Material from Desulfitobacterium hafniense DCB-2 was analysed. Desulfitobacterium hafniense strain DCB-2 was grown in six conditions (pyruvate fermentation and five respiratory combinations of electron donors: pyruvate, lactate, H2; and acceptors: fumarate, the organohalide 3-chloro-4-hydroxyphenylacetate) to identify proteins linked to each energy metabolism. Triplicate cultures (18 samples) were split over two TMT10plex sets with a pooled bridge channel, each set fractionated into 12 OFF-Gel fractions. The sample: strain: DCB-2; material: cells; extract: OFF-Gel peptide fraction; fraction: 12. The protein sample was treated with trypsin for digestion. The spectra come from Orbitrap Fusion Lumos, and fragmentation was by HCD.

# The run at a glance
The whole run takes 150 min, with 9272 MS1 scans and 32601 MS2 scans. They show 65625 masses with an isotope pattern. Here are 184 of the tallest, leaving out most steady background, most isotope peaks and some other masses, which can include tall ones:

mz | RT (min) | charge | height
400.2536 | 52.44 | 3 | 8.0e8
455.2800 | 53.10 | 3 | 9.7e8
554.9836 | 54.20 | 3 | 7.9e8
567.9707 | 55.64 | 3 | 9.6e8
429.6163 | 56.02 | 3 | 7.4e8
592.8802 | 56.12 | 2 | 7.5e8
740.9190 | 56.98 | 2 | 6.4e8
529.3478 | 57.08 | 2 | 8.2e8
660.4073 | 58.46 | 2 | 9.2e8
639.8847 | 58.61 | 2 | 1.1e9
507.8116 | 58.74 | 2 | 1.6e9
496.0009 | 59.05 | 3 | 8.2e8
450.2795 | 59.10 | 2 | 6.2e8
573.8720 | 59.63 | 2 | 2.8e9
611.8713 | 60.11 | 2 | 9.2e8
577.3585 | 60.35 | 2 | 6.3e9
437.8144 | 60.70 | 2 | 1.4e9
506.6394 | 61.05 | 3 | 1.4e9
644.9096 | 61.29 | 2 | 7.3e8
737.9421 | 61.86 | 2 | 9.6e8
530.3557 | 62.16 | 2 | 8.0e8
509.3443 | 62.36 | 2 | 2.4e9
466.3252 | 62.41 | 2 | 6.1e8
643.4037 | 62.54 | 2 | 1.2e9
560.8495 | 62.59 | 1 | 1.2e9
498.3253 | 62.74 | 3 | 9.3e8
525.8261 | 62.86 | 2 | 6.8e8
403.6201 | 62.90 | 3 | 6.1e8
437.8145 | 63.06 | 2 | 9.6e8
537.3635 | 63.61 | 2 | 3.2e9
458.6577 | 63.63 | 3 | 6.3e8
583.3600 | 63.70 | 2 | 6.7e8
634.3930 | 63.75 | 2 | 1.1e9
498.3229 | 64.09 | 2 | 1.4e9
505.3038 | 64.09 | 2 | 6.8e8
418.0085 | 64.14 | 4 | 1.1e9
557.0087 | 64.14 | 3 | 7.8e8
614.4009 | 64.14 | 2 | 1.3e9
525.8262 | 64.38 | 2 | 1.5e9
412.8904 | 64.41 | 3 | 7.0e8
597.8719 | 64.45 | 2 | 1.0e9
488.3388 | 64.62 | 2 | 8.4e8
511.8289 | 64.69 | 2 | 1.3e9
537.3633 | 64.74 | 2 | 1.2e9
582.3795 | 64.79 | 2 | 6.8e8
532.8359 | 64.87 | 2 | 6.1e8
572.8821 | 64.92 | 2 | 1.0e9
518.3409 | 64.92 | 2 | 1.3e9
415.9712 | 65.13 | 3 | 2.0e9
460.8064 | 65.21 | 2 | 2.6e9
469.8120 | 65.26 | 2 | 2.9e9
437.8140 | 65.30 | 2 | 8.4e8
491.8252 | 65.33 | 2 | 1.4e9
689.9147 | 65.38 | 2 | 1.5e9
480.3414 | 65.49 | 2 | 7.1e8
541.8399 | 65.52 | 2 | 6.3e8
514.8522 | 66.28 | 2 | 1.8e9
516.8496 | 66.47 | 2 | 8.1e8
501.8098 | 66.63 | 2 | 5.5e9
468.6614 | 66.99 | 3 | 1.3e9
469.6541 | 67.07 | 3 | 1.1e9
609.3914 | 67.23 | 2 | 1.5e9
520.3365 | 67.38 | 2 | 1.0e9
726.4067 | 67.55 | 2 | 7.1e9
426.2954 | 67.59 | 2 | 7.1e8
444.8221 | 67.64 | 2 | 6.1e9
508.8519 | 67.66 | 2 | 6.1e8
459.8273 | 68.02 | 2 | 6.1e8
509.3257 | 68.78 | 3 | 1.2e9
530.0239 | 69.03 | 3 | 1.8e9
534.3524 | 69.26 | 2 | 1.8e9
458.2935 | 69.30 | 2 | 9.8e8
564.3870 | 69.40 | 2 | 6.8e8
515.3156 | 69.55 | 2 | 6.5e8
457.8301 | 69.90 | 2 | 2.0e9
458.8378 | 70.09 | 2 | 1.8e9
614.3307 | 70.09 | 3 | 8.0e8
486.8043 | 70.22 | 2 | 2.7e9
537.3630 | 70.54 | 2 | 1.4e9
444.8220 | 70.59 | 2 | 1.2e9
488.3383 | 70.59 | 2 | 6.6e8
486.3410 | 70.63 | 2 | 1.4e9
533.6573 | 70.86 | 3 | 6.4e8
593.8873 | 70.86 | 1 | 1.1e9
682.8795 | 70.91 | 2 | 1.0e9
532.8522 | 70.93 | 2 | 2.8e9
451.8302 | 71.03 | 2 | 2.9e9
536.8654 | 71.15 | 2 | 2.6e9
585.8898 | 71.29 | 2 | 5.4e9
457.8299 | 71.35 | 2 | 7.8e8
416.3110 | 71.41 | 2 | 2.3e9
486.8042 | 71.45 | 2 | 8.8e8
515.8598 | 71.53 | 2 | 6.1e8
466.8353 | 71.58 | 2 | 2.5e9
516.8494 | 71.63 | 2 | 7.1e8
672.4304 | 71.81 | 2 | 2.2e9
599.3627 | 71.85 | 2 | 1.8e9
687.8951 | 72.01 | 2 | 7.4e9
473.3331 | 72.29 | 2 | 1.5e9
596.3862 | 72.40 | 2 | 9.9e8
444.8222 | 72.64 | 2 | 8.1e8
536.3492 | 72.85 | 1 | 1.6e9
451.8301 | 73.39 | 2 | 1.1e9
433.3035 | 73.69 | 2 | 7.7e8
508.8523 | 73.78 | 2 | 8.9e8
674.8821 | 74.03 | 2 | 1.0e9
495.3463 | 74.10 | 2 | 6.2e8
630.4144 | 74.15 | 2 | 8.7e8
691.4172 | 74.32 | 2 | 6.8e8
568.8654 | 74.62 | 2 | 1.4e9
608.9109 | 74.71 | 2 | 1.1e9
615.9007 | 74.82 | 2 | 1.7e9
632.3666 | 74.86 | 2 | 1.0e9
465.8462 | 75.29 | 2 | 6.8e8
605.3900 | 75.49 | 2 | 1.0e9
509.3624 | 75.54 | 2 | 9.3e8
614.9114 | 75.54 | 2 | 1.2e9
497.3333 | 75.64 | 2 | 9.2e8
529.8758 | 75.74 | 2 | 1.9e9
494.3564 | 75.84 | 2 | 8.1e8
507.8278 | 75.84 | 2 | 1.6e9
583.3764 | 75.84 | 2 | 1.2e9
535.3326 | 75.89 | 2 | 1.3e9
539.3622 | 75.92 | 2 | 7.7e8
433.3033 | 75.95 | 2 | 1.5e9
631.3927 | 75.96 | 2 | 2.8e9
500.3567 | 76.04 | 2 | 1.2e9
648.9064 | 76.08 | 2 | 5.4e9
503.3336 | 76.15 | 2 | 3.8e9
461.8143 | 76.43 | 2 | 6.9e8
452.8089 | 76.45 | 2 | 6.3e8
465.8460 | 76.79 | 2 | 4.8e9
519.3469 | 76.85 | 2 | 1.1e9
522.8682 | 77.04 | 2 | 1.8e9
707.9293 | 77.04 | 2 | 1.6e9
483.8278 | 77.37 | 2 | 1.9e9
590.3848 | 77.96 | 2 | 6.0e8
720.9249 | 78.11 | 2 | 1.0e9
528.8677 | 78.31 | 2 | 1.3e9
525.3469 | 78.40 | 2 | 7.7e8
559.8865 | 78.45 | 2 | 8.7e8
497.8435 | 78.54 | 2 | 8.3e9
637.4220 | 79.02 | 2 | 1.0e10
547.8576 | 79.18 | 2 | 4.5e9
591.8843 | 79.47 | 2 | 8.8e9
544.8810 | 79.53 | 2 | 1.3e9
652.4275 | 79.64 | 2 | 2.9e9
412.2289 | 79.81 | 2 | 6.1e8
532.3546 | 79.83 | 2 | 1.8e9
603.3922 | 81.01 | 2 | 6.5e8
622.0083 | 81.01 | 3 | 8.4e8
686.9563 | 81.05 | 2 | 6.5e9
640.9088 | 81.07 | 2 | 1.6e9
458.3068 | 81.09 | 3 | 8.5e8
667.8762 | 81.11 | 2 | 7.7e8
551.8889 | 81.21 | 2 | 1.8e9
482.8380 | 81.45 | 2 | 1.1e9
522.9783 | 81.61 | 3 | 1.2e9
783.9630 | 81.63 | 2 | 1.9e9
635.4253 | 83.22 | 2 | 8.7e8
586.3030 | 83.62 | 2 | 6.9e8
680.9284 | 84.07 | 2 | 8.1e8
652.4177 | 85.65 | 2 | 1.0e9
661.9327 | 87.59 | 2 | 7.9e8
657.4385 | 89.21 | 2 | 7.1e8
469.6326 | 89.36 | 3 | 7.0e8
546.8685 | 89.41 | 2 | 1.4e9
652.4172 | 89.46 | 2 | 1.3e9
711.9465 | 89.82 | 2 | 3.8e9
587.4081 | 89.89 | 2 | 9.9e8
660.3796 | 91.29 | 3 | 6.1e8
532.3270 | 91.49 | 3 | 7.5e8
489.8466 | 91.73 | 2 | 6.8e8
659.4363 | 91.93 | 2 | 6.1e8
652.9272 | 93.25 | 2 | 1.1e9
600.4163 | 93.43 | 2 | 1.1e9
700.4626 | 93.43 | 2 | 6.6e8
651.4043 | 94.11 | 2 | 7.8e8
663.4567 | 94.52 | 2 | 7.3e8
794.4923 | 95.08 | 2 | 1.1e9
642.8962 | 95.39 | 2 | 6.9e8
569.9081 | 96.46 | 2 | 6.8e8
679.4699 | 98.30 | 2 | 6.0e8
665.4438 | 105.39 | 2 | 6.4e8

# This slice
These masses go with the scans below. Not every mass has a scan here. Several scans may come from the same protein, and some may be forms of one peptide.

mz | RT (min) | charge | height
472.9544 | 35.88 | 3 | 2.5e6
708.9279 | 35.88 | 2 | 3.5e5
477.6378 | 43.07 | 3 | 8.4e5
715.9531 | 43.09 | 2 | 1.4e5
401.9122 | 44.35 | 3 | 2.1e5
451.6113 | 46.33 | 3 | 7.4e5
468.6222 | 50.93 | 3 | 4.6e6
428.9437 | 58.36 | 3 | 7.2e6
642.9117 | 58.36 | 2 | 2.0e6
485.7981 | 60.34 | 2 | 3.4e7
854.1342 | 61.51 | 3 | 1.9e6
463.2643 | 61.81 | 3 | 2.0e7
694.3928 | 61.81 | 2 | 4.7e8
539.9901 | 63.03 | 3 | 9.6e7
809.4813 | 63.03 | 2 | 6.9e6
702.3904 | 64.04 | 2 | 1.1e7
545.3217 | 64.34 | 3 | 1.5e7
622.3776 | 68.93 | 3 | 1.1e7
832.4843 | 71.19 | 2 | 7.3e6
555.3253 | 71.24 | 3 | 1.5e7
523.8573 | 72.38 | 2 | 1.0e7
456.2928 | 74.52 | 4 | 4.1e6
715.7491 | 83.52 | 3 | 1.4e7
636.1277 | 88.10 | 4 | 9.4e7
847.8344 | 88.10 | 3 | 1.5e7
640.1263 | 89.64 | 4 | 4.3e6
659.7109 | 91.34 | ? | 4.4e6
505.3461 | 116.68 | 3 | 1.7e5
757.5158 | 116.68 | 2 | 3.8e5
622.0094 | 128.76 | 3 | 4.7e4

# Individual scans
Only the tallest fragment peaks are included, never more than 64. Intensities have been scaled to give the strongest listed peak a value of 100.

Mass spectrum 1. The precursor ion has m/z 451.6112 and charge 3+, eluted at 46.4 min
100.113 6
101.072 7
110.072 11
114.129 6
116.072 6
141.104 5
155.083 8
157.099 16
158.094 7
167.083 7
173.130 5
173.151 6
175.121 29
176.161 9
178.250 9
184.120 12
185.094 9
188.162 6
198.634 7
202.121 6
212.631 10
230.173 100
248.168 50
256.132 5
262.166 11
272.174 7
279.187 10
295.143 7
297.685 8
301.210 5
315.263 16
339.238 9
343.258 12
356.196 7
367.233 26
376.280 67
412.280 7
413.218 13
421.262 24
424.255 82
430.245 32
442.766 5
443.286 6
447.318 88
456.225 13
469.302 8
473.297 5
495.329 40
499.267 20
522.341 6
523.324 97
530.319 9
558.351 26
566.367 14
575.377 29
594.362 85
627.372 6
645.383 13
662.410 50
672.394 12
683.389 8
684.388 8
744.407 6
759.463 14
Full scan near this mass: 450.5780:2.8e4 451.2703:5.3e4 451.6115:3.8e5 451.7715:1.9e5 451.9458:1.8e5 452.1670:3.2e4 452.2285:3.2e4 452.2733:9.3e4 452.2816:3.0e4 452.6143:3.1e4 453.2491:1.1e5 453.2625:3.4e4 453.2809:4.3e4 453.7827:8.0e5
Marked peaks:
101.072 imm(Q)
110.072 imm(H)
157.099 int GV
167.083 int PS-H2O
184.120 b1++
185.094 int PS
212.631 b2++
230.173 tag ion
256.132 int APS
262.166 b3++
297.685 b4++
339.238 a1
367.233 b1
376.280 y1
424.255 b2
447.318 y2
495.329 a3
523.324 b3
558.351 y3-NH3
566.367 a4
575.377 y3
594.362 b4
645.383 y4-NH3
662.410 y4
759.463 y5
Suggested sequence: (tmt)-HGVAPSQAK(tmt)
Assignment confidence: 99%
Protein: Transcriptional regulator, AraC family (Dhaf_2210, B8FSN2)

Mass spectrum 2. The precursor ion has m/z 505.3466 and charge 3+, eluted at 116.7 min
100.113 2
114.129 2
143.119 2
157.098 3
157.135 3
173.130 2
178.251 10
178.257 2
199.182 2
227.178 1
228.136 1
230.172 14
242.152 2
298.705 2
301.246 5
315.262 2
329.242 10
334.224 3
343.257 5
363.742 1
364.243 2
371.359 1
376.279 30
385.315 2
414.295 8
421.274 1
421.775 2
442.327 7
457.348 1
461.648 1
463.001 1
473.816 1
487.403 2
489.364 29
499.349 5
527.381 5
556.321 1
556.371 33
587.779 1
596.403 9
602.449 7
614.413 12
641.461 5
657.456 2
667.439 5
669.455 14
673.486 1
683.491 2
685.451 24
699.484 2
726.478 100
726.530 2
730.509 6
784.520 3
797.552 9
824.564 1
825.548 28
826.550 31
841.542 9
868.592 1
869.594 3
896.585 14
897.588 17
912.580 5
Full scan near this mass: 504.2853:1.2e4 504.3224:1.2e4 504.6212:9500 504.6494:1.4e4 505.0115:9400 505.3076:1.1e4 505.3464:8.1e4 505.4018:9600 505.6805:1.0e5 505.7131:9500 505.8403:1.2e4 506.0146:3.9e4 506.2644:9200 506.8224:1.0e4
Marked peaks:
228.136 int AVG
230.172 tag ion
242.152 int GAL
315.262 a1
343.257 b1
376.279 y1
414.295 b2
489.364 y2
527.381 b3
596.403 b4-H2O
602.449 y3
614.413 b4
657.456 a5
667.439 b5-H2O
673.486 y4
685.451 b5
730.509 y5
784.520 b6
841.542 b7
912.580 b8
Suggested sequence: (tmt)-LALSAVGALIK(tmt)
Assignment confidence: 99%
Protein: Alpha-ribazole transporter (Dhaf_3889, B8FSB7)

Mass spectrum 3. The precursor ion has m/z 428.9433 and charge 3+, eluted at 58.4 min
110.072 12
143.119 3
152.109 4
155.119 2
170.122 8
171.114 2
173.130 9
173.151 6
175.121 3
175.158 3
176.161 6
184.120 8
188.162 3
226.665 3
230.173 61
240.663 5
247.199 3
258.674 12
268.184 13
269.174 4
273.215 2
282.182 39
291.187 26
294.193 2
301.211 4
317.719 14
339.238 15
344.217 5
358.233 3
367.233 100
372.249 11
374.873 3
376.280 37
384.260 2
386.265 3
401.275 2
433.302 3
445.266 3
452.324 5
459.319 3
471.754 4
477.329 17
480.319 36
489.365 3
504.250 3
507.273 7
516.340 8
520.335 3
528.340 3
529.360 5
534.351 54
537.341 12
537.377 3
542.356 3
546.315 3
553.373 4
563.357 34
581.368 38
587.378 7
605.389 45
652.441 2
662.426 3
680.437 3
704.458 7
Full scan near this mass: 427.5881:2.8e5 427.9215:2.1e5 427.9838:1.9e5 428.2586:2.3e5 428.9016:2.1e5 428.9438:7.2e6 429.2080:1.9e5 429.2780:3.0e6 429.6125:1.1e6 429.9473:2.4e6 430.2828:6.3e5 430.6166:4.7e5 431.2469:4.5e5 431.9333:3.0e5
Marked peaks:
110.072 imm(H)
143.119 int VA-CO
171.114 int VA
184.120 b1++
230.173 tag ion
240.663 b2++
258.674 y3-H2O++
269.174 y6+++
282.182 b3-H2O++
291.187 b3++
294.193 y4-H2O++
339.238 a1
344.217 y5-NH3++
367.233 b1
376.280 y1
452.324 a2
459.319 y2-H2O
477.329 y2
480.319 b2
516.340 y3-H2O
534.351 y3
553.373 a3
563.357 b3-H2O
581.368 b3
587.378 y4-H2O
605.389 y4
652.441 a4
662.426 b4-H2O
680.437 b4
704.458 y5
Suggested sequence: (tmt)-HLTVAGTK(tmt)
Assignment confidence: 99%
Protein: Polyribonucleotide nucleotidyltransferase (pnp, B8FR00)

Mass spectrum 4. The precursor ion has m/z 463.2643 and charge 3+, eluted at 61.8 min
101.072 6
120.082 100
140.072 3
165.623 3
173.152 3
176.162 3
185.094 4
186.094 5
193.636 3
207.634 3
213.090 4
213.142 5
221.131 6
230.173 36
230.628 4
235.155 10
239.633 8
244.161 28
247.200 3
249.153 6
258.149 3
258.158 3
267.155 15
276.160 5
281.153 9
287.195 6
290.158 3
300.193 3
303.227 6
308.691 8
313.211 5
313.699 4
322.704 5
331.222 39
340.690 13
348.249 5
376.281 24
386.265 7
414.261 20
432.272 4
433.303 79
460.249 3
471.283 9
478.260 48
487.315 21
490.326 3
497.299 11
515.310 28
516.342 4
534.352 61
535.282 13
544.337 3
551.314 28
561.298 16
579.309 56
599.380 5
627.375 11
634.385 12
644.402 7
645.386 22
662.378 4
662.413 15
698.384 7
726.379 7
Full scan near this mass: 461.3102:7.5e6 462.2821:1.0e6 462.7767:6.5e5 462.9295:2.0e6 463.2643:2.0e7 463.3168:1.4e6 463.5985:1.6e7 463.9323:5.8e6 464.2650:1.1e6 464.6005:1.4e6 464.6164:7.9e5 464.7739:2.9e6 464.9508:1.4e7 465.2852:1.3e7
Marked peaks:
101.072 imm(Q)
120.082 imm(F)
230.173 tag ion
303.227 a1
322.704 y4-H2O++
331.222 b1
376.281 y1
414.261 b2-CH4SO
433.303 y2
460.249 b2-H2O
478.260 b2
515.310 b3-CH4SO
516.342 y3-H2O
534.352 y3
551.314 a3
561.298 b3-H2O
579.309 b3
644.402 y4-H2O
645.386 y4-NH3
662.378 b4-CH4SO
662.413 y4
698.384 a4
726.379 b4
Suggested sequence: (tmt)-TM(ox)TFQTGK(tmt)
Assignment confidence: 99%
Protein: Polyribonucleotide nucleotidyltransferase (pnp, B8FR00)

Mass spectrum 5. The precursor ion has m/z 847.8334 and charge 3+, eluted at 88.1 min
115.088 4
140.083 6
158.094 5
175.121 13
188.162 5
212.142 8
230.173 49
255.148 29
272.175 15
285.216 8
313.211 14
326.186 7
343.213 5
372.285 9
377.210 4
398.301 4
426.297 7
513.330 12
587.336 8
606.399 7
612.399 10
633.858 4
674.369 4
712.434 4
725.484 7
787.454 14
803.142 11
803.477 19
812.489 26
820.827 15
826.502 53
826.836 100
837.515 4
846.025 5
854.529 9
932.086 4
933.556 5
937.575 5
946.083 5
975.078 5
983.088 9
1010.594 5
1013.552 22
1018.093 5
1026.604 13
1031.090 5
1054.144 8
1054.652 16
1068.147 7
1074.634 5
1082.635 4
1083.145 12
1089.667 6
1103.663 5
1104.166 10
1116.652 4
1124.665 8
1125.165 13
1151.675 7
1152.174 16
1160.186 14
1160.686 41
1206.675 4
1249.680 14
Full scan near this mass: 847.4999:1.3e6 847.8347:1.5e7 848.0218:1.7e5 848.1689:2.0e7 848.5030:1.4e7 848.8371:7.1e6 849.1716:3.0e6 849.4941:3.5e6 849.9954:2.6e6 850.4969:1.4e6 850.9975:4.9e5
Marked peaks:
158.094 y1-NH3
175.121 y1
230.173 tag ion
255.148 y2-NH3
272.175 y2
326.186 y3-NH3
343.213 y3
377.210 b1
426.297 b2-CH4SO
513.330 b3-CH4SO
587.336 y5
612.399 b4-CH4SO
633.858 y11++
674.369 y6
725.484 b5-CH4SO
787.454 y7
803.477 y12-H2O++
812.489 y12++
826.502 precursor-CH4SO+++
826.836 precursor-CH4SO+++ 13C
854.529 b6-CH4SO
933.556 y14++
983.088 y15++
1013.552 y9
1018.093 b14-NH3++
1026.604 b14++
1074.634 y17-NH3++
1083.145 y17++
1249.680 y11-NH3
Suggested sequence: (tmt)-M(ox)LSVIEK(tmt)PRPELSPFAPR
Assignment confidence: 99%
Protein: Polyribonucleotide nucleotidyltransferase (pnp, B8FR00)

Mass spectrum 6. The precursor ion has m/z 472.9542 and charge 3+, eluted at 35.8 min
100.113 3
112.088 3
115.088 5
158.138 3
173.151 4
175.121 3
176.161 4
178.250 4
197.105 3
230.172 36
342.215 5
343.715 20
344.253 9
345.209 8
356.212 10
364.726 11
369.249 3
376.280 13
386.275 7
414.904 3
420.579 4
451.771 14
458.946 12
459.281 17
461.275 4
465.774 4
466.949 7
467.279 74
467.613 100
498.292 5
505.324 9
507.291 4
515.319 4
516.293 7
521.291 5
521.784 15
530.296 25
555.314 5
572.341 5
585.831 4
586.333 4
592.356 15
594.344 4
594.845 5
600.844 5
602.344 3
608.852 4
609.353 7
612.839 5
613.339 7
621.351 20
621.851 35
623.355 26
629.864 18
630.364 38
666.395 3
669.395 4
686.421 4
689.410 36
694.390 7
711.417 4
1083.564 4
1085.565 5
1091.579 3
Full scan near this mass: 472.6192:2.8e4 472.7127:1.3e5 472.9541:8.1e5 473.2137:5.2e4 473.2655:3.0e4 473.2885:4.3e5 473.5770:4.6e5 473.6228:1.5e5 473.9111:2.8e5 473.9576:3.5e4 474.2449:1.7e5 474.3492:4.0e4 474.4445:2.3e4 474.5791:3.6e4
Marked peaks:
112.088 imm(R-NH3)
230.172 tag ion
345.209 y4++
356.212 b4-NH3++
364.726 b4++
376.280 y1
386.275 b1
451.771 y6++
466.949 precursor-H2O+++
467.279 precursor-NH3+++
467.613 precursor-NH3+++ 13C
498.292 b2-NH3
505.324 y2
507.291 y7-H2O++
515.319 b2
516.293 y7++
521.291 b7++
555.314 b3-NH3
572.341 b3
592.356 y3
689.410 y4
711.417 b4-NH3
Suggested sequence: (tmt)-REGRPSEK(tmt)
Assignment confidence: 99%
Protein: Polyribonucleotide nucleotidyltransferase (pnp, B8FR00)

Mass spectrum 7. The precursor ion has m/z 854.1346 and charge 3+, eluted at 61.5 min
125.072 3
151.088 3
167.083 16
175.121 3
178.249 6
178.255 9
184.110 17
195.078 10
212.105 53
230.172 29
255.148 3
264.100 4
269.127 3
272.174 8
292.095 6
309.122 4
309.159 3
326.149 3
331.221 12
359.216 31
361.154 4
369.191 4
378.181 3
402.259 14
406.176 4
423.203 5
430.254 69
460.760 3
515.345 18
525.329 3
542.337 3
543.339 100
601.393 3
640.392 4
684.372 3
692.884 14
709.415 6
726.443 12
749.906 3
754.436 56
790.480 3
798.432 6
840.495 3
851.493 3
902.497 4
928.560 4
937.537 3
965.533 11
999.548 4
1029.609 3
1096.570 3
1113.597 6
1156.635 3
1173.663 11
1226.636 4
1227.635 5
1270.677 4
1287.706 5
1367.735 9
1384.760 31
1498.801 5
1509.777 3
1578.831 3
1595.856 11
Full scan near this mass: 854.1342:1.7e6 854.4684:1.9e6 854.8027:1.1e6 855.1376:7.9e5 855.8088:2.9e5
Marked peaks:
175.121 y1
184.110 int PN-CO
212.105 int PN
230.172 tag ion
255.148 y2-NH3
269.127 int PNG
272.174 y2
309.159 int PNP
326.149 int NPN
331.221 a1
359.216 b1
369.191 y3-NH3
402.259 a2
423.203 int PNPN
430.254 b2
515.345 a3
525.329 b3-H2O
543.339 b3
640.392 b4
684.372 y11-NH3++
692.884 y11++
726.443 a5
749.906 y12++
754.436 b5
798.432 y13++
840.495 y5-NH3
851.493 b6
928.560 y6
937.537 a7
965.533 b7
1029.609 y7
1156.635 y9-NH3
1173.663 y9
1270.677 y10-NH3
1287.706 y10
1367.735 y11-NH3
1384.760 y11
1498.801 y12
1578.831 y13-NH3
1595.856 y13
Suggested sequence: (tmt)-EALPNPNPNPNGSTANK(tmt)NPR
Assignment confidence: 99%
Protein: Polyribonucleotide nucleotidyltransferase (pnp, B8FR00)

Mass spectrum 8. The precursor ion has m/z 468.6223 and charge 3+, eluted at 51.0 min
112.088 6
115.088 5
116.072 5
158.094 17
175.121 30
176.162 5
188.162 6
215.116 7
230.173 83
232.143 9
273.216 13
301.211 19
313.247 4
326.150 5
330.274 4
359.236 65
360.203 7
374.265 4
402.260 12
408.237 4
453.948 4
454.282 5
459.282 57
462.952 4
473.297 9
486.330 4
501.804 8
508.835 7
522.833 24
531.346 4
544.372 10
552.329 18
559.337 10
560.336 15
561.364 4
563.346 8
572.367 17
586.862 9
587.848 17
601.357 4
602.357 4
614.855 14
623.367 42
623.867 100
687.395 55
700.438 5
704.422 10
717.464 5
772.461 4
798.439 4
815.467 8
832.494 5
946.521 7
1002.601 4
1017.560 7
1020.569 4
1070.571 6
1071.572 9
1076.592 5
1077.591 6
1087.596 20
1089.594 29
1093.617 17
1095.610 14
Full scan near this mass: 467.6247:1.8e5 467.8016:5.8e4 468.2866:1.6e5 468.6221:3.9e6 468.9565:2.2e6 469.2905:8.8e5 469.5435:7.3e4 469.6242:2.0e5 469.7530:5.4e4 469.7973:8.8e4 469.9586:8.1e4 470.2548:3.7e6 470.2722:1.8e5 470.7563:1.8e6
Marked peaks:
112.088 imm(R-NH3)
158.094 y1-NH3
175.121 y1
215.116 y2-NH3
230.173 tag ion
232.143 y2
273.216 a1
301.211 b1
359.236 y4++
360.203 y3
374.265 a2
402.260 b2
408.237 y5-NH3++
459.282 b3
462.952 precursor-NH3+++
473.297 y6++
486.330 int K(tmt)Q
501.804 y7++
522.833 b6++
544.372 a4
552.329 y8++
572.367 b4
586.862 b7++
601.357 int DK(tmt)Q
687.395 b5
700.438 y4-NH3
717.464 y4
815.467 y5-NH3
832.494 y5
1002.601 y7
Suggested sequence: (tmt)-ATGIDK(tmt)QGR
Assignment confidence: 99%
Protein: Polyribonucleotide nucleotidyltransferase (pnp, B8FR00)

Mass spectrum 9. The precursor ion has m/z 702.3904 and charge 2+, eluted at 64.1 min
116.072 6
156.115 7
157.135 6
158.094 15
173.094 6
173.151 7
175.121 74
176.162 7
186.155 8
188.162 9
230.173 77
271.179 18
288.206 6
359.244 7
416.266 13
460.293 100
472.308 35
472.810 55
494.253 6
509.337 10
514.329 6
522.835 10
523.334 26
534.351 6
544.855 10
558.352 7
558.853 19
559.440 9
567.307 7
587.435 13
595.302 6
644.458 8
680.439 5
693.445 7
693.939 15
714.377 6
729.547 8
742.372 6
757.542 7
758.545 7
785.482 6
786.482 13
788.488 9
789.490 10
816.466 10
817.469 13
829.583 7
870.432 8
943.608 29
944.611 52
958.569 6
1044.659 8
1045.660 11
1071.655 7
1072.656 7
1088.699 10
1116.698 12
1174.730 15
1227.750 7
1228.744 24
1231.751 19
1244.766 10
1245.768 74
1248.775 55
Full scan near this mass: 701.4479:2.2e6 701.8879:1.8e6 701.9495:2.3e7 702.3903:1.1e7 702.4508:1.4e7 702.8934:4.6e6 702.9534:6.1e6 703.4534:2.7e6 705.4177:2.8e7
Marked peaks:
230.173 tag ion
494.253 b2
534.351 y3
567.307 a3
595.302 b3
714.377 a4
742.372 b4
870.432 b5
Suggested sequence: (tmt)-TM(diox)TFQTGK(tmt)
Assignment confidence: 35%
Next best: something else 65%
Protein: Polyribonucleotide nucleotidyltransferase (pnp, B8FR00), if the peptide is right

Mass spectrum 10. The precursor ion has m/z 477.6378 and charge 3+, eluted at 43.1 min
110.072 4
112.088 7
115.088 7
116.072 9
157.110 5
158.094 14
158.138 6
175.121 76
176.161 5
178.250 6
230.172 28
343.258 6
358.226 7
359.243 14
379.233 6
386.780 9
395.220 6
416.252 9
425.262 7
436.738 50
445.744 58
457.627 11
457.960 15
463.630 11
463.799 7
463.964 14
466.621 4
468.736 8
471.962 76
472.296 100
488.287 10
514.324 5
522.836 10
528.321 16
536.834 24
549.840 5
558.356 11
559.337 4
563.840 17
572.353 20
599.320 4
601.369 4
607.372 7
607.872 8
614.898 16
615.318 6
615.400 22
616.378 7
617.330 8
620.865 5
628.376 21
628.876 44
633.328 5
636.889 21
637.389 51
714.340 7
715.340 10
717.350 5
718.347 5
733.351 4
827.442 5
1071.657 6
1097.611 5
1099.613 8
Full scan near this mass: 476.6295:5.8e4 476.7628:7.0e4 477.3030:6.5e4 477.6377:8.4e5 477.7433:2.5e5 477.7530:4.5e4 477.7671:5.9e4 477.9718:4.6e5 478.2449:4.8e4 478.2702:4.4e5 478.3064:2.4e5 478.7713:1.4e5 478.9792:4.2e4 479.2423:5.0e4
Marked peaks:
112.088 imm(R-NH3)
157.110 y1-H2O
158.094 y1-NH3
175.121 y1
230.172 tag ion
359.243 y3
463.799 b4-NH3++
471.962 precursor-NH3+++
472.296 precursor-NH3+++ 13C
488.287 y4
528.321 b5-NH3++
536.834 b5++
563.840 b6-NH3++
572.353 b6++
599.320 y5-H2O
617.330 y5
827.442 y7-NH3
Suggested sequence: (tmt)-K(tmt)AREEAIR
Assignment confidence: 90%
Protein: Polyribonucleotide nucleotidyltransferase (pnp, B8FR00)

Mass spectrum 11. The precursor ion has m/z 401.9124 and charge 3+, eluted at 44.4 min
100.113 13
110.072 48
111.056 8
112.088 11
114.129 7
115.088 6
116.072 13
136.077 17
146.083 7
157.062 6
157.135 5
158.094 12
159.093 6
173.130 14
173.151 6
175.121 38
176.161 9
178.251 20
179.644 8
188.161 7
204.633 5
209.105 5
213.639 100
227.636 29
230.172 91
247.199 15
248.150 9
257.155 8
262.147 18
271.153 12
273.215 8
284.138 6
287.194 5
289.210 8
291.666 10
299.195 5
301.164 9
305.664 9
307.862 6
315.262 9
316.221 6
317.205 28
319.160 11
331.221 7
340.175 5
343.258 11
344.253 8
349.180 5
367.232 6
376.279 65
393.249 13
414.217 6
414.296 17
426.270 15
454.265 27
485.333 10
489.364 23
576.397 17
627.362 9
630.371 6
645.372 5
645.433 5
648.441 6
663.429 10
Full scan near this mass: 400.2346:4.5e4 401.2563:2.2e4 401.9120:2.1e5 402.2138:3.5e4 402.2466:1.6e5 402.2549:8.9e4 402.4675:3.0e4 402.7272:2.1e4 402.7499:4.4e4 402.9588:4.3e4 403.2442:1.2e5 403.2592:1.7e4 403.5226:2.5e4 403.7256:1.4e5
Marked peaks:
110.072 imm(H)
227.636 b2++
230.172 tag ion
262.147 b3-H2O++
271.153 b3++
289.210 a1
305.664 b4-H2O++
317.205 b1
349.180 b5-H2O++
376.279 y1
426.270 a2
454.265 b2
489.364 y2
576.397 y3
663.429 y4
Suggested sequence: (tmt)-SHSSSLK(tmt)
Assignment confidence: 99%
Protein: ABC transporter substrate-binding protein (Dhaf_4685, B8FXT1)

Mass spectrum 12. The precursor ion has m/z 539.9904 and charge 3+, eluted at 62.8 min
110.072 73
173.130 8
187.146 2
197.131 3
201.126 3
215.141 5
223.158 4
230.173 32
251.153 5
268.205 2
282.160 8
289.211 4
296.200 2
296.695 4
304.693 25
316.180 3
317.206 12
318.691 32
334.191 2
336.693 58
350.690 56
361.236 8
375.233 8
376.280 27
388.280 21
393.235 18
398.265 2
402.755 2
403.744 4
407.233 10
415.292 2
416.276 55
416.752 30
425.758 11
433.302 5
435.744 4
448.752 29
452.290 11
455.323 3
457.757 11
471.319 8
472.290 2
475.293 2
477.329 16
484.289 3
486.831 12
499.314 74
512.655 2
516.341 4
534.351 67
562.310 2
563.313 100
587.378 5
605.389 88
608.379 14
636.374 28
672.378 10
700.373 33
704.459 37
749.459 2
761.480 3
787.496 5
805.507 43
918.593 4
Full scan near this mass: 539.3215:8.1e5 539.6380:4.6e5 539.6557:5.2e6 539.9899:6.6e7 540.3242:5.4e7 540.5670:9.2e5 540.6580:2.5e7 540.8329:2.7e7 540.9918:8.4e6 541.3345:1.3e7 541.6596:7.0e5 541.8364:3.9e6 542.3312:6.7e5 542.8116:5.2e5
Compared with scan 3, the neutral mass is about 333.14 Da heavier. Shared peaks include scan 3's y1, y2, y3, y4 and y5. Moved by the same mass, divided by the ion's charge: scan 3's b1 to 700.373 (b4 here), b1++ to 350.690 (b4++ here), b2++ to 407.233 (b5++ here), b3++ to 457.757 (b6++ here).
Marked peaks:
110.072 imm(H)
173.130 int TV-CO
187.146 int LT-CO
197.131 int LT-H2O
201.126 int TV
215.141 int LT
223.158 int HL-CO
230.173 tag ion
251.153 int HL
289.211 a1
317.206 b1
350.690 b4++
376.280 y1
388.280 a2
398.265 b2-H2O
407.233 b5++
416.276 b2
448.752 b6-H2O++
457.757 b6++
477.329 y2
499.314 b3-CH4SO
516.341 y3-H2O
534.351 y3
563.313 b3
587.378 y4-H2O
605.389 y4
636.374 b4-CH4SO
672.378 a4
700.373 b4
704.459 y5
749.459 b5-CH4SO
787.496 y6-H2O
805.507 y6
918.593 y7
Suggested sequence: (tmt)-SVM(ox)HLTVAGTK(tmt)
Assignment confidence: 99%
Protein: Polyribonucleotide nucleotidyltransferase (pnp, B8FR00)

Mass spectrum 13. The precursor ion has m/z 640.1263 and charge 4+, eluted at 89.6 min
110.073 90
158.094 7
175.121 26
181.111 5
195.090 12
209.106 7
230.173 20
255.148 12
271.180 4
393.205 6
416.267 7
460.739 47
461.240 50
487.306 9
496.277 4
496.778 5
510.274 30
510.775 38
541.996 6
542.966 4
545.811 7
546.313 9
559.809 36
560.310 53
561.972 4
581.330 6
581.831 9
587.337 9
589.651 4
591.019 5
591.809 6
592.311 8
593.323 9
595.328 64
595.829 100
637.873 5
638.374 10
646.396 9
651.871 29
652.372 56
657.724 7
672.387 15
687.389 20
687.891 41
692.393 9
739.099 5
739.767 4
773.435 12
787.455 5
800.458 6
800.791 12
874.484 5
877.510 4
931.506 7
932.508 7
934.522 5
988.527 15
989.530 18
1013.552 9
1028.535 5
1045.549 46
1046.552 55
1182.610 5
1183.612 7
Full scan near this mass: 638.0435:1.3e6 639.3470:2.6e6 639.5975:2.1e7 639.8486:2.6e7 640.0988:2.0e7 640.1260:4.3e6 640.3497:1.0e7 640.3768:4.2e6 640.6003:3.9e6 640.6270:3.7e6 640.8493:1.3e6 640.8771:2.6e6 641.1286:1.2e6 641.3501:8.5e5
Marked peaks:
158.094 y1-NH3
175.121 y1
230.173 tag ion
255.148 y2-NH3
393.205 b1
541.996 y12+++
587.337 y5
591.019 b11+++
593.323 b3
646.396 b7++
657.724 b13+++
692.393 b4
739.099 b15+++
787.455 y7
877.510 b11-NH3++
934.522 b6
1013.552 y9
Suggested sequence: (tmt)-M(diox)LSVIEK(tmt)PRPELSPFAPR
Assignment confidence: 40%
Next best: something else 60%
Protein: Polyribonucleotide nucleotidyltransferase (pnp, B8FR00), if the peptide is right

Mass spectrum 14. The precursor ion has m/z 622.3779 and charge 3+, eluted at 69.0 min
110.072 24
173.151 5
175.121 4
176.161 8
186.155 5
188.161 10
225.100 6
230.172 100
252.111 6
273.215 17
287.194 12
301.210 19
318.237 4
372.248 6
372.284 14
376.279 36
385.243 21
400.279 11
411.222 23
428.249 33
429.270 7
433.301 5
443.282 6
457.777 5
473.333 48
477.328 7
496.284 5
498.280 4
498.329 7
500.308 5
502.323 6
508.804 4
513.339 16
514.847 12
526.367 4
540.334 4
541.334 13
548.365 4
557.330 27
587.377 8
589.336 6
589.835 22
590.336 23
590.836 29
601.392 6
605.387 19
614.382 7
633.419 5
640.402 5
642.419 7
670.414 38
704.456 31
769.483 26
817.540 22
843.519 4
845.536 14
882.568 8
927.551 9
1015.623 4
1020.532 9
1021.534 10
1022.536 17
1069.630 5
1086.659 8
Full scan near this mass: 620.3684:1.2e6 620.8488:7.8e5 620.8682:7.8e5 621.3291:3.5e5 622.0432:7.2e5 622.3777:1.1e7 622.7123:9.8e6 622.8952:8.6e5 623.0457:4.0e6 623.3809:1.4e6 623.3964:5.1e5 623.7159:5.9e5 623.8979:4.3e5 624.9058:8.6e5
Marked peaks:
110.072 imm(H)
230.172 tag ion
273.215 a1
301.210 b1
376.279 y1
429.270 b2
473.333 y2
500.308 b3
557.330 b4
587.377 y3
642.419 a5
670.414 b5
769.483 b6
882.568 b7
Suggested sequence: (tmt)-AQAGLVITASHNPK(tmt)
Assignment confidence: 99%
Protein: Phosphoglucomutase (Dhaf_2815, B8FXC0)

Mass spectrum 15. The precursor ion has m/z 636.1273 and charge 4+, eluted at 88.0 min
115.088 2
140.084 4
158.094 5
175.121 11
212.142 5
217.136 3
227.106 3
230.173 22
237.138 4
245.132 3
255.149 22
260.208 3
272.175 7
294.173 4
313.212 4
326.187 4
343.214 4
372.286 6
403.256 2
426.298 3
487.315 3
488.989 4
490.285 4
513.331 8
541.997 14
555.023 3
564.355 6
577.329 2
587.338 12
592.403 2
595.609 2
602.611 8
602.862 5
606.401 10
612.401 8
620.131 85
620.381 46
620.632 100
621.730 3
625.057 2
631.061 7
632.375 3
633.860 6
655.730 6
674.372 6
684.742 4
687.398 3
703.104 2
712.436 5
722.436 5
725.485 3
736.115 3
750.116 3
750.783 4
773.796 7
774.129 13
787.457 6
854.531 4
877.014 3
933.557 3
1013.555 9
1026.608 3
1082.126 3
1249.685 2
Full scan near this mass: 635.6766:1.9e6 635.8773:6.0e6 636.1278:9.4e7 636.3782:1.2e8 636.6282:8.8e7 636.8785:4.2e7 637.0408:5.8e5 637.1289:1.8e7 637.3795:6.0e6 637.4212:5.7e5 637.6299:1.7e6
Same neutral mass as scan 5, at another charge and at about the same time. Shared peaks include scan 5's y2, y3, y5, y6, y7, y9, y11++ and y14++.
Marked peaks:
158.094 y1-NH3
175.121 y1
230.173 tag ion
255.149 y2-NH3
272.175 y2
294.173 y5++
326.187 y3-NH3
343.214 y3
426.298 b2-CH4SO
490.285 y4
513.331 b3-CH4SO
541.997 y12+++
577.329 b3
587.338 y5
612.401 b4-CH4SO
620.131 precursor-CH4SO++++
620.381 precursor-CH4SO++++ 13C
620.632 precursor-CH4SO++++ 13C2
633.860 y11++
655.730 y15+++
674.372 y6
684.742 b14+++
722.436 y17+++
725.485 b5-CH4SO
787.457 y7
854.531 b6-CH4SO
877.014 y13++
933.557 y14++
1013.555 y9
1026.608 b14++
1249.685 y11-NH3
Suggested sequence: (tmt)-M(ox)LSVIEK(tmt)PRPELSPFAPR
Assignment confidence: 99%
Protein: Polyribonucleotide nucleotidyltransferase (pnp, B8FR00)

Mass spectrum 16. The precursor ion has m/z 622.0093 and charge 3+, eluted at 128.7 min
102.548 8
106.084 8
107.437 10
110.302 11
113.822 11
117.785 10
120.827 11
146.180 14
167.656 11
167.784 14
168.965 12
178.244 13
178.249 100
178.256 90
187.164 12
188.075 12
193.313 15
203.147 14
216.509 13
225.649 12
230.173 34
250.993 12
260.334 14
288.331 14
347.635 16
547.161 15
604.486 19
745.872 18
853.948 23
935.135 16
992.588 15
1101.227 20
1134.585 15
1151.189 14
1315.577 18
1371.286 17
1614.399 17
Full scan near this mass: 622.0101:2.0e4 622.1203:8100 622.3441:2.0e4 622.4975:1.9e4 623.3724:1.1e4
Marked peaks: -
Suggested sequence: no peptide assigned

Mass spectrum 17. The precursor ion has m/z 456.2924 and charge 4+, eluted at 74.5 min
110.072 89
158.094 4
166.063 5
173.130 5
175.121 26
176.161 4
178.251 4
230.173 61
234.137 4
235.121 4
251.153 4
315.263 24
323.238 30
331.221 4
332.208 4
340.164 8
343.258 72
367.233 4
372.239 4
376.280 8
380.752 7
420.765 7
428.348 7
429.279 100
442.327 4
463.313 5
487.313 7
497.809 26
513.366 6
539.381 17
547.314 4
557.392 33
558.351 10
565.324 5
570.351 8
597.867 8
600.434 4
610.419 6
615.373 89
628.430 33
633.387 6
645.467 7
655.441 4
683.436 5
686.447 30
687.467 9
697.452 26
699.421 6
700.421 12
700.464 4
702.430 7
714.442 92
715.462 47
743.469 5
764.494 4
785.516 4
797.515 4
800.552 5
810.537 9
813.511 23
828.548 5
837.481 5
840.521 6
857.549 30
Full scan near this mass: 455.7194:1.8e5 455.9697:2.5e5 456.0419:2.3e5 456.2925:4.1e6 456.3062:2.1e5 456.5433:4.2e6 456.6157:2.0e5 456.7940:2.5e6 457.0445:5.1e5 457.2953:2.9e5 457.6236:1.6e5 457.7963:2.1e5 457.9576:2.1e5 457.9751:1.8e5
Marked peaks:
110.072 imm(H)
158.094 y1-NH3
175.121 y1
230.173 tag ion
235.121 int HP
251.153 int IH
315.263 a1
323.238 y3++
332.208 y6+++
343.258 b1
372.239 y4-NH3++
380.752 y4++
420.765 y5-NH3++
428.348 a2
429.279 y5++
497.809 y6++
539.381 b3-H2O
557.392 b3
570.351 int PDK(tmt)
597.867 y8++
600.434 a4
610.419 b4-H2O
628.430 b4
633.387 y9++
645.467 y3
683.436 int PDK(tmt)I
687.467 a5
697.452 b5-H2O
715.462 b5
743.469 y4-NH3
800.552 a6
810.537 b6-H2O
828.548 b6
840.521 y5-NH3
857.549 y5
Suggested sequence: (tmt)-IITASIHPDK(tmt)IR
Assignment confidence: 99%
Protein: Polyribonucleotide nucleotidyltransferase (pnp, B8FR00)

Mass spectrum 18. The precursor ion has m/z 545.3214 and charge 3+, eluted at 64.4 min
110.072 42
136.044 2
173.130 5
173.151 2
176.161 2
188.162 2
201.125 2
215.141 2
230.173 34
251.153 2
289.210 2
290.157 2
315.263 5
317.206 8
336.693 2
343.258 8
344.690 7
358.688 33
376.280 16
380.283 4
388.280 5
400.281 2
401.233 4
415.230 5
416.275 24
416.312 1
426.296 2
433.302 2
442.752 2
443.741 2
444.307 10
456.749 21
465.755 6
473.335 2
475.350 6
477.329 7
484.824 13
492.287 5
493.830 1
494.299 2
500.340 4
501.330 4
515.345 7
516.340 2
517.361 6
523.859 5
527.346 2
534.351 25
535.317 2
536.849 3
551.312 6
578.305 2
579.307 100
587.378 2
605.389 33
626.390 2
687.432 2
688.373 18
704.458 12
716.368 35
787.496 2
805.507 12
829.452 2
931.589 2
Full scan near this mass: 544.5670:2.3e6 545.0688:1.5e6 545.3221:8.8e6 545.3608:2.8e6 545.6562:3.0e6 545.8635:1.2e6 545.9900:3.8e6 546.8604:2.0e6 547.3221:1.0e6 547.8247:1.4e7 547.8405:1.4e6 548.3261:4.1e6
Relative to scan 12, this peptide measures about 15.99 Da heavier. The peaks in common include that scan's b1, b2, y1, y2, y3, y4, y5 and y6. Shifted by that mass, divided by the ion's charge: that scan's b3 to 579.307, b4 to 716.368, b4++ to 358.688, b5++ to 415.230, b6++ to 465.755.
Marked peaks:
110.072 imm(H)
173.130 int TV-CO
201.125 int TV
215.141 int LT
230.173 tag ion
251.153 int HL
289.210 a1
317.206 b1
358.688 b4++
376.280 y1
388.280 a2
415.230 b5++
416.275 b2
456.749 b6-H2O++
465.755 b6++
477.329 y2
516.340 y3-H2O
534.351 y3
551.312 a3
579.307 b3
587.378 y4-H2O
605.389 y4
687.432 y5-NH3
688.373 a4
704.458 y5
716.368 b4
787.496 y6-H2O
805.507 y6
829.452 b5
Suggested sequence: (tmt)-SVM(diox)HLTVAGTK(tmt)
Assignment confidence: 90%
Protein: Polyribonucleotide nucleotidyltransferase (pnp, B8FR00)

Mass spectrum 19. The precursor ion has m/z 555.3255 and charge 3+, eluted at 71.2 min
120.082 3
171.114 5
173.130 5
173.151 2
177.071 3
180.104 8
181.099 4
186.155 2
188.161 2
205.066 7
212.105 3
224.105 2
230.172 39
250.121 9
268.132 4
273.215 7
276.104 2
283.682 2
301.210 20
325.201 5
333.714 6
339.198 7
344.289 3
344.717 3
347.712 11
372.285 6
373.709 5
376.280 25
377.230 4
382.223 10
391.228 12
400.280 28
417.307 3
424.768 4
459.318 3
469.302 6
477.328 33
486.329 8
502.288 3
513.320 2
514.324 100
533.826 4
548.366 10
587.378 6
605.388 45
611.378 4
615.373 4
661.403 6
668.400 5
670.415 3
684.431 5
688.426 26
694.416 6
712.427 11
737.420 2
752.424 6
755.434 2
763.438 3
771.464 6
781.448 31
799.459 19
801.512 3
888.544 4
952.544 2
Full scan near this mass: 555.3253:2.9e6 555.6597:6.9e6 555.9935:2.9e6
Marked peaks:
177.071 int M(ox)G-CO
205.066 int M(ox)G
212.105 int NP
230.172 tag ion
273.215 a1
276.104 int M(ox)GA
301.210 b1
372.285 a2
376.280 y1
400.280 b2
459.318 y2-H2O
477.328 y2
486.329 a3
514.324 b3
548.366 y3
587.378 y4-H2O
605.388 y4
611.378 b4
684.431 a5
688.426 y5-CH4SO
694.416 b5-H2O
712.427 b5
752.424 y5
771.464 a6
781.448 b6-H2O
799.459 b6
801.512 y6-CH4SO
888.544 y7-CH4SO
952.544 y7
Suggested sequence: (tmt)-AVNPTSIM(ox)GATK(tmt)
Assignment confidence: 99%
Protein: Polysaccharide biosynthesis protein CapD (Dhaf_4505, B8FWK8)

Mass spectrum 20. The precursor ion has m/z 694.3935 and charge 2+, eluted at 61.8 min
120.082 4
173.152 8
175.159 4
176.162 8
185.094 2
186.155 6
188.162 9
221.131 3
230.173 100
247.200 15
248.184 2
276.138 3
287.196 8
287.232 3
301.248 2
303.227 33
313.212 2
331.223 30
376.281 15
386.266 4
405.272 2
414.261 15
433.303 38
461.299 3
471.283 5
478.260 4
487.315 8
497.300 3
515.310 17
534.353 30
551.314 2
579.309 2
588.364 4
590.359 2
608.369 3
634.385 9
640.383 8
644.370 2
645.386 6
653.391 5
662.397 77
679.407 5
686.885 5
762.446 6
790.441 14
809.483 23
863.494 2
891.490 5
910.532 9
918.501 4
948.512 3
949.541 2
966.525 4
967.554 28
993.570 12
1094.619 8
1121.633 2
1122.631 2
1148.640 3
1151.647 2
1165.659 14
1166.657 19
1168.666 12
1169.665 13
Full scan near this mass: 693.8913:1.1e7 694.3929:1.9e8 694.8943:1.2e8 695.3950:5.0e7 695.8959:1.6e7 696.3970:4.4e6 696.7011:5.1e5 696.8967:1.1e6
Same neutral mass as scan 4, at another charge and at about the same time. The peaks in common include scan 4's b1, b2, b3, y1, y2 and y3.
Marked peaks:
120.082 imm(F)
230.173 tag ion
303.227 a1
331.223 b1
376.281 y1
414.261 b2-CH4SO
433.303 y2
478.260 b2
515.310 b3-CH4SO
534.353 y3
551.314 a3
579.309 b3
645.386 y4-NH3
662.397 precursor-CH4SO++
790.441 b5-CH4SO
809.483 y5
891.490 b6-CH4SO
910.532 y6
948.512 b7-CH4SO
993.570 y7-CH4SO
Suggested sequence: (tmt)-TM(ox)TFQTGK(tmt)
Assignment confidence: 99%
Protein: Polyribonucleotide nucleotidyltransferase (pnp, B8FR00)

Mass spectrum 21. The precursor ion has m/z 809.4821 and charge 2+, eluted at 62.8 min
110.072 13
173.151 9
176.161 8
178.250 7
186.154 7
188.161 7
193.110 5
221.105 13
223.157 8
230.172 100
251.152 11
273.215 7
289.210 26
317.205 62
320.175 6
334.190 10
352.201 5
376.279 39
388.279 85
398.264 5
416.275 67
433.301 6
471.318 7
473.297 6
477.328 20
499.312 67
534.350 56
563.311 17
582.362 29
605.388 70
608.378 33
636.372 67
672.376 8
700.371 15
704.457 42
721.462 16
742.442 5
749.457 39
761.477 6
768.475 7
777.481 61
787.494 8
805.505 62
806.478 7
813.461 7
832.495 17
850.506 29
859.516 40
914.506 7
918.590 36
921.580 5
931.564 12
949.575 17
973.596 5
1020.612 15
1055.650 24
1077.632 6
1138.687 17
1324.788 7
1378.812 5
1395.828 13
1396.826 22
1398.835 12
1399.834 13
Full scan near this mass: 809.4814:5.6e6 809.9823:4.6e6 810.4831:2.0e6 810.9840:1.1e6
The same neutral mass as scan 12, at another charge and at about the same time. The peaks in common include scan 12's b4, y1, y2, y3, y4, y5, y6 and y7.
Marked peaks:
110.072 imm(H)
223.157 int HL-CO
230.172 tag ion
251.152 int HL
289.210 a1
317.205 b1
334.190 int HLT-H2O
352.201 int HLT
376.279 y1
388.279 a2
398.264 b2-H2O
416.275 b2
477.328 y2
499.312 b3-CH4SO
534.350 y3
563.311 b3
605.388 y4
636.372 b4-CH4SO
672.376 a4
700.371 b4
704.457 y5
749.457 b5-CH4SO
777.481 precursor-CH4SO++
787.494 y6-H2O
805.505 y6
813.461 b5
850.506 b6-CH4SO
914.506 b6
918.590 y7
949.575 b7-CH4SO
1020.612 b8-CH4SO
1055.650 y8
1077.632 b9-CH4SO
1138.687 y9-CH4SO
Suggested sequence: (tmt)-SVM(ox)HLTVAGTK(tmt)
Assignment confidence: 99%
Protein: Polyribonucleotide nucleotidyltransferase (pnp, B8FR00)

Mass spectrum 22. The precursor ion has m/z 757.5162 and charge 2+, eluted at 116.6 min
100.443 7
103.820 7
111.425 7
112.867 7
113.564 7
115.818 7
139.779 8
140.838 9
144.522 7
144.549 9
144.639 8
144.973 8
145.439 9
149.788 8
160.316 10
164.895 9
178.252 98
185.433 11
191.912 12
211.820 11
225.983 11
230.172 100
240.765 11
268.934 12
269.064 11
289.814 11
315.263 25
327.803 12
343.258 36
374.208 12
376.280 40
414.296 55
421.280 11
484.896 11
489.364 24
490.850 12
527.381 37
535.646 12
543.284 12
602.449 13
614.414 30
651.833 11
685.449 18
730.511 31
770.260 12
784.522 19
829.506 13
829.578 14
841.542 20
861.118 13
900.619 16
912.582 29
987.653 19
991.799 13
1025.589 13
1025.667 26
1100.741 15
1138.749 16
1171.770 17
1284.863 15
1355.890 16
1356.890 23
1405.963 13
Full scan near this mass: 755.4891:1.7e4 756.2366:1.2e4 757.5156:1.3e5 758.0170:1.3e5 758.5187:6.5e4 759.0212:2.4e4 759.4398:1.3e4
The same neutral mass as scan 2, at another charge and at about the same time. The peaks in common include that scan's b5, b6, b7, b8, y1, y2, y3 and y5.
Marked peaks:
230.172 tag ion
315.263 a1
343.258 b1
376.280 y1
414.296 b2
489.364 y2
527.381 b3
602.449 y3
614.414 b4
685.449 b5
730.511 y5
784.522 b6
829.578 y6
841.542 b7
900.619 y7
912.582 b8
987.653 y8
1025.667 b9
1100.741 y9
1138.749 b10
1171.770 y10
Suggested sequence: (tmt)-LALSAVGALIK(tmt)
Assignment confidence: 99%
Protein: Alpha-ribazole transporter (Dhaf_3889, B8FSB7)

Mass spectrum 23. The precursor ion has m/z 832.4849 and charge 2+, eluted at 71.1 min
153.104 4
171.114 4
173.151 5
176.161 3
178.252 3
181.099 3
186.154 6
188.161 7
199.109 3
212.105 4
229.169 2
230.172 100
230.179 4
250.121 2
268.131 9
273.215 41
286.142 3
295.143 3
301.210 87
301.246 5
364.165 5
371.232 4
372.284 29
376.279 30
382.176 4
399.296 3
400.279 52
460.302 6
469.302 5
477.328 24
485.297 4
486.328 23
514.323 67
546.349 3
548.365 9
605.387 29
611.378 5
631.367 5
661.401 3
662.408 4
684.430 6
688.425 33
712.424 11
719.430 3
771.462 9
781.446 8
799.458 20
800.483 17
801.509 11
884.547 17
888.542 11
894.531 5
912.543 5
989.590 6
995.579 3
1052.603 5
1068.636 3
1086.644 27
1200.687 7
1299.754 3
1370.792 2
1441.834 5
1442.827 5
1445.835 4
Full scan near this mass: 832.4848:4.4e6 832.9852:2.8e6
Same neutral mass as scan 19, in a different charge state and at about the same time. Recurring here: scan 19's b3, b4, b5, b6, y1, y2, y3 and y4.
Marked peaks:
171.114 int PT-CO
181.099 int PT-H2O
199.109 int PT
212.105 int NP
230.172 tag ion
268.131 int PTS-H2O
273.215 a1
286.142 int PTS
301.210 b1
372.284 a2
376.279 y1
400.279 b2
460.302 y2-NH3
477.328 y2
486.328 a3
514.323 b3
548.365 y3
605.387 y4
611.378 b4
684.430 a5
688.425 y5-CH4SO
712.424 b5
771.462 a6
781.446 b6-H2O
799.458 b6
800.483 precursor-CH4SO++
801.509 y6-CH4SO
884.547 a7
888.542 y7-CH4SO
894.531 b7-H2O
912.543 b7
989.590 y8-CH4SO
995.579 b8-CH4SO
1052.603 b9-CH4SO
1086.644 y9-CH4SO
1200.687 y10-CH4SO
1299.754 y11-CH4SO
Suggested sequence: (tmt)-AVNPTSIM(ox)GATK(tmt)
Assignment confidence: 99%
Protein: Polysaccharide biosynthesis protein CapD (Dhaf_4505, B8FWK8)

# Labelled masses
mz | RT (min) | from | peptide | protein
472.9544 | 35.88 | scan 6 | (tmt)-REGRPSEK(tmt) | pnp
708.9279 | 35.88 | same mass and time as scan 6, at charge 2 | (tmt)-REGRPSEK(tmt) | pnp
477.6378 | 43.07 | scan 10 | (tmt)-K(tmt)AREEAIR | pnp
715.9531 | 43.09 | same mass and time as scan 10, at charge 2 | (tmt)-K(tmt)AREEAIR | pnp
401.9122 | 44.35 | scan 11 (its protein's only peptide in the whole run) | (tmt)-SHSSSLK(tmt) | ABC transporter substrate-binding protein (B8FXT1) (rests on one peptide)
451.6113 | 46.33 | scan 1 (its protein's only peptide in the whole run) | (tmt)-HGVAPSQAK(tmt) | Transcriptional regulator, AraC family (B8FSN2) (rests on one peptide)
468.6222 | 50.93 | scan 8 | (tmt)-ATGIDK(tmt)QGR | pnp
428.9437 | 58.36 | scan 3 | (tmt)-HLTVAGTK(tmt) | pnp
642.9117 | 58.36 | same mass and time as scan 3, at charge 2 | (tmt)-HLTVAGTK(tmt) | pnp
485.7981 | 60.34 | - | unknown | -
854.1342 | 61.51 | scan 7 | (tmt)-EALPNPNPNPNGSTANK(tmt)NPR | pnp
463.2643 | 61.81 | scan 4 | (tmt)-TM(ox)TFQTGK(tmt) | pnp
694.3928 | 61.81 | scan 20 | (tmt)-TM(ox)TFQTGK(tmt) | pnp
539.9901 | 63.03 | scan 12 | (tmt)-SVM(ox)HLTVAGTK(tmt) | pnp
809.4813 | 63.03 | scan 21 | (tmt)-SVM(ox)HLTVAGTK(tmt) | pnp
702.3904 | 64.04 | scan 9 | (tmt)-TM(diox)TFQTGK(tmt) (only a guess) | pnp, if the peptide is right
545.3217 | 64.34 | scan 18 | (tmt)-SVM(diox)HLTVAGTK(tmt) | pnp
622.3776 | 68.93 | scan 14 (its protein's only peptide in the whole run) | (tmt)-AQAGLVITASHNPK(tmt) | Phosphoglucomutase (B8FXC0) (rests on one peptide)
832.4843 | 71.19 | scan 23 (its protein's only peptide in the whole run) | (tmt)-AVNPTSIM(ox)GATK(tmt) | Polysaccharide biosynthesis protein CapD (B8FWK8) (rests on one peptide)
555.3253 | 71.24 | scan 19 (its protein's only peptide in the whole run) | (tmt)-AVNPTSIM(ox)GATK(tmt) | Polysaccharide biosynthesis protein CapD (B8FWK8) (rests on one peptide)
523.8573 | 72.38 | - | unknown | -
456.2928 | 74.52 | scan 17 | (tmt)-IITASIHPDK(tmt)IR | pnp
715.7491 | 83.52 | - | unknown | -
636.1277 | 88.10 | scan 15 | (tmt)-M(ox)LSVIEK(tmt)PRPELSPFAPR | pnp
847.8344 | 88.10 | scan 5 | (tmt)-M(ox)LSVIEK(tmt)PRPELSPFAPR | pnp
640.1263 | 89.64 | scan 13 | (tmt)-M(diox)LSVIEK(tmt)PRPELSPFAPR (only a guess) | pnp, if the peptide is right
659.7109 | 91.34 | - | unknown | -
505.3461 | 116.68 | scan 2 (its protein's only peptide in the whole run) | (tmt)-LALSAVGALIK(tmt) | Alpha-ribazole transporter (B8FSB7) (rests on one peptide)
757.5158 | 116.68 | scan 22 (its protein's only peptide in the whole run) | (tmt)-LALSAVGALIK(tmt) | Alpha-ribazole transporter (B8FSB7) (rests on one peptide)
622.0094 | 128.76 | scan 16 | unknown | -

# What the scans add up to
- Scans 3, 4, 5, 6, 7, 8, 10, 12, 15, 17, 18, 20 and 21: 9 peptides of Polyribonucleotide nucleotidyltransferase (pnp, B8FR00). These scans cover residues 16-23, 81-88, 174-184, 270-277, 542-571, 687-695 and 702-721 of its 723 residues. Scans 9 and 13 may belong here too.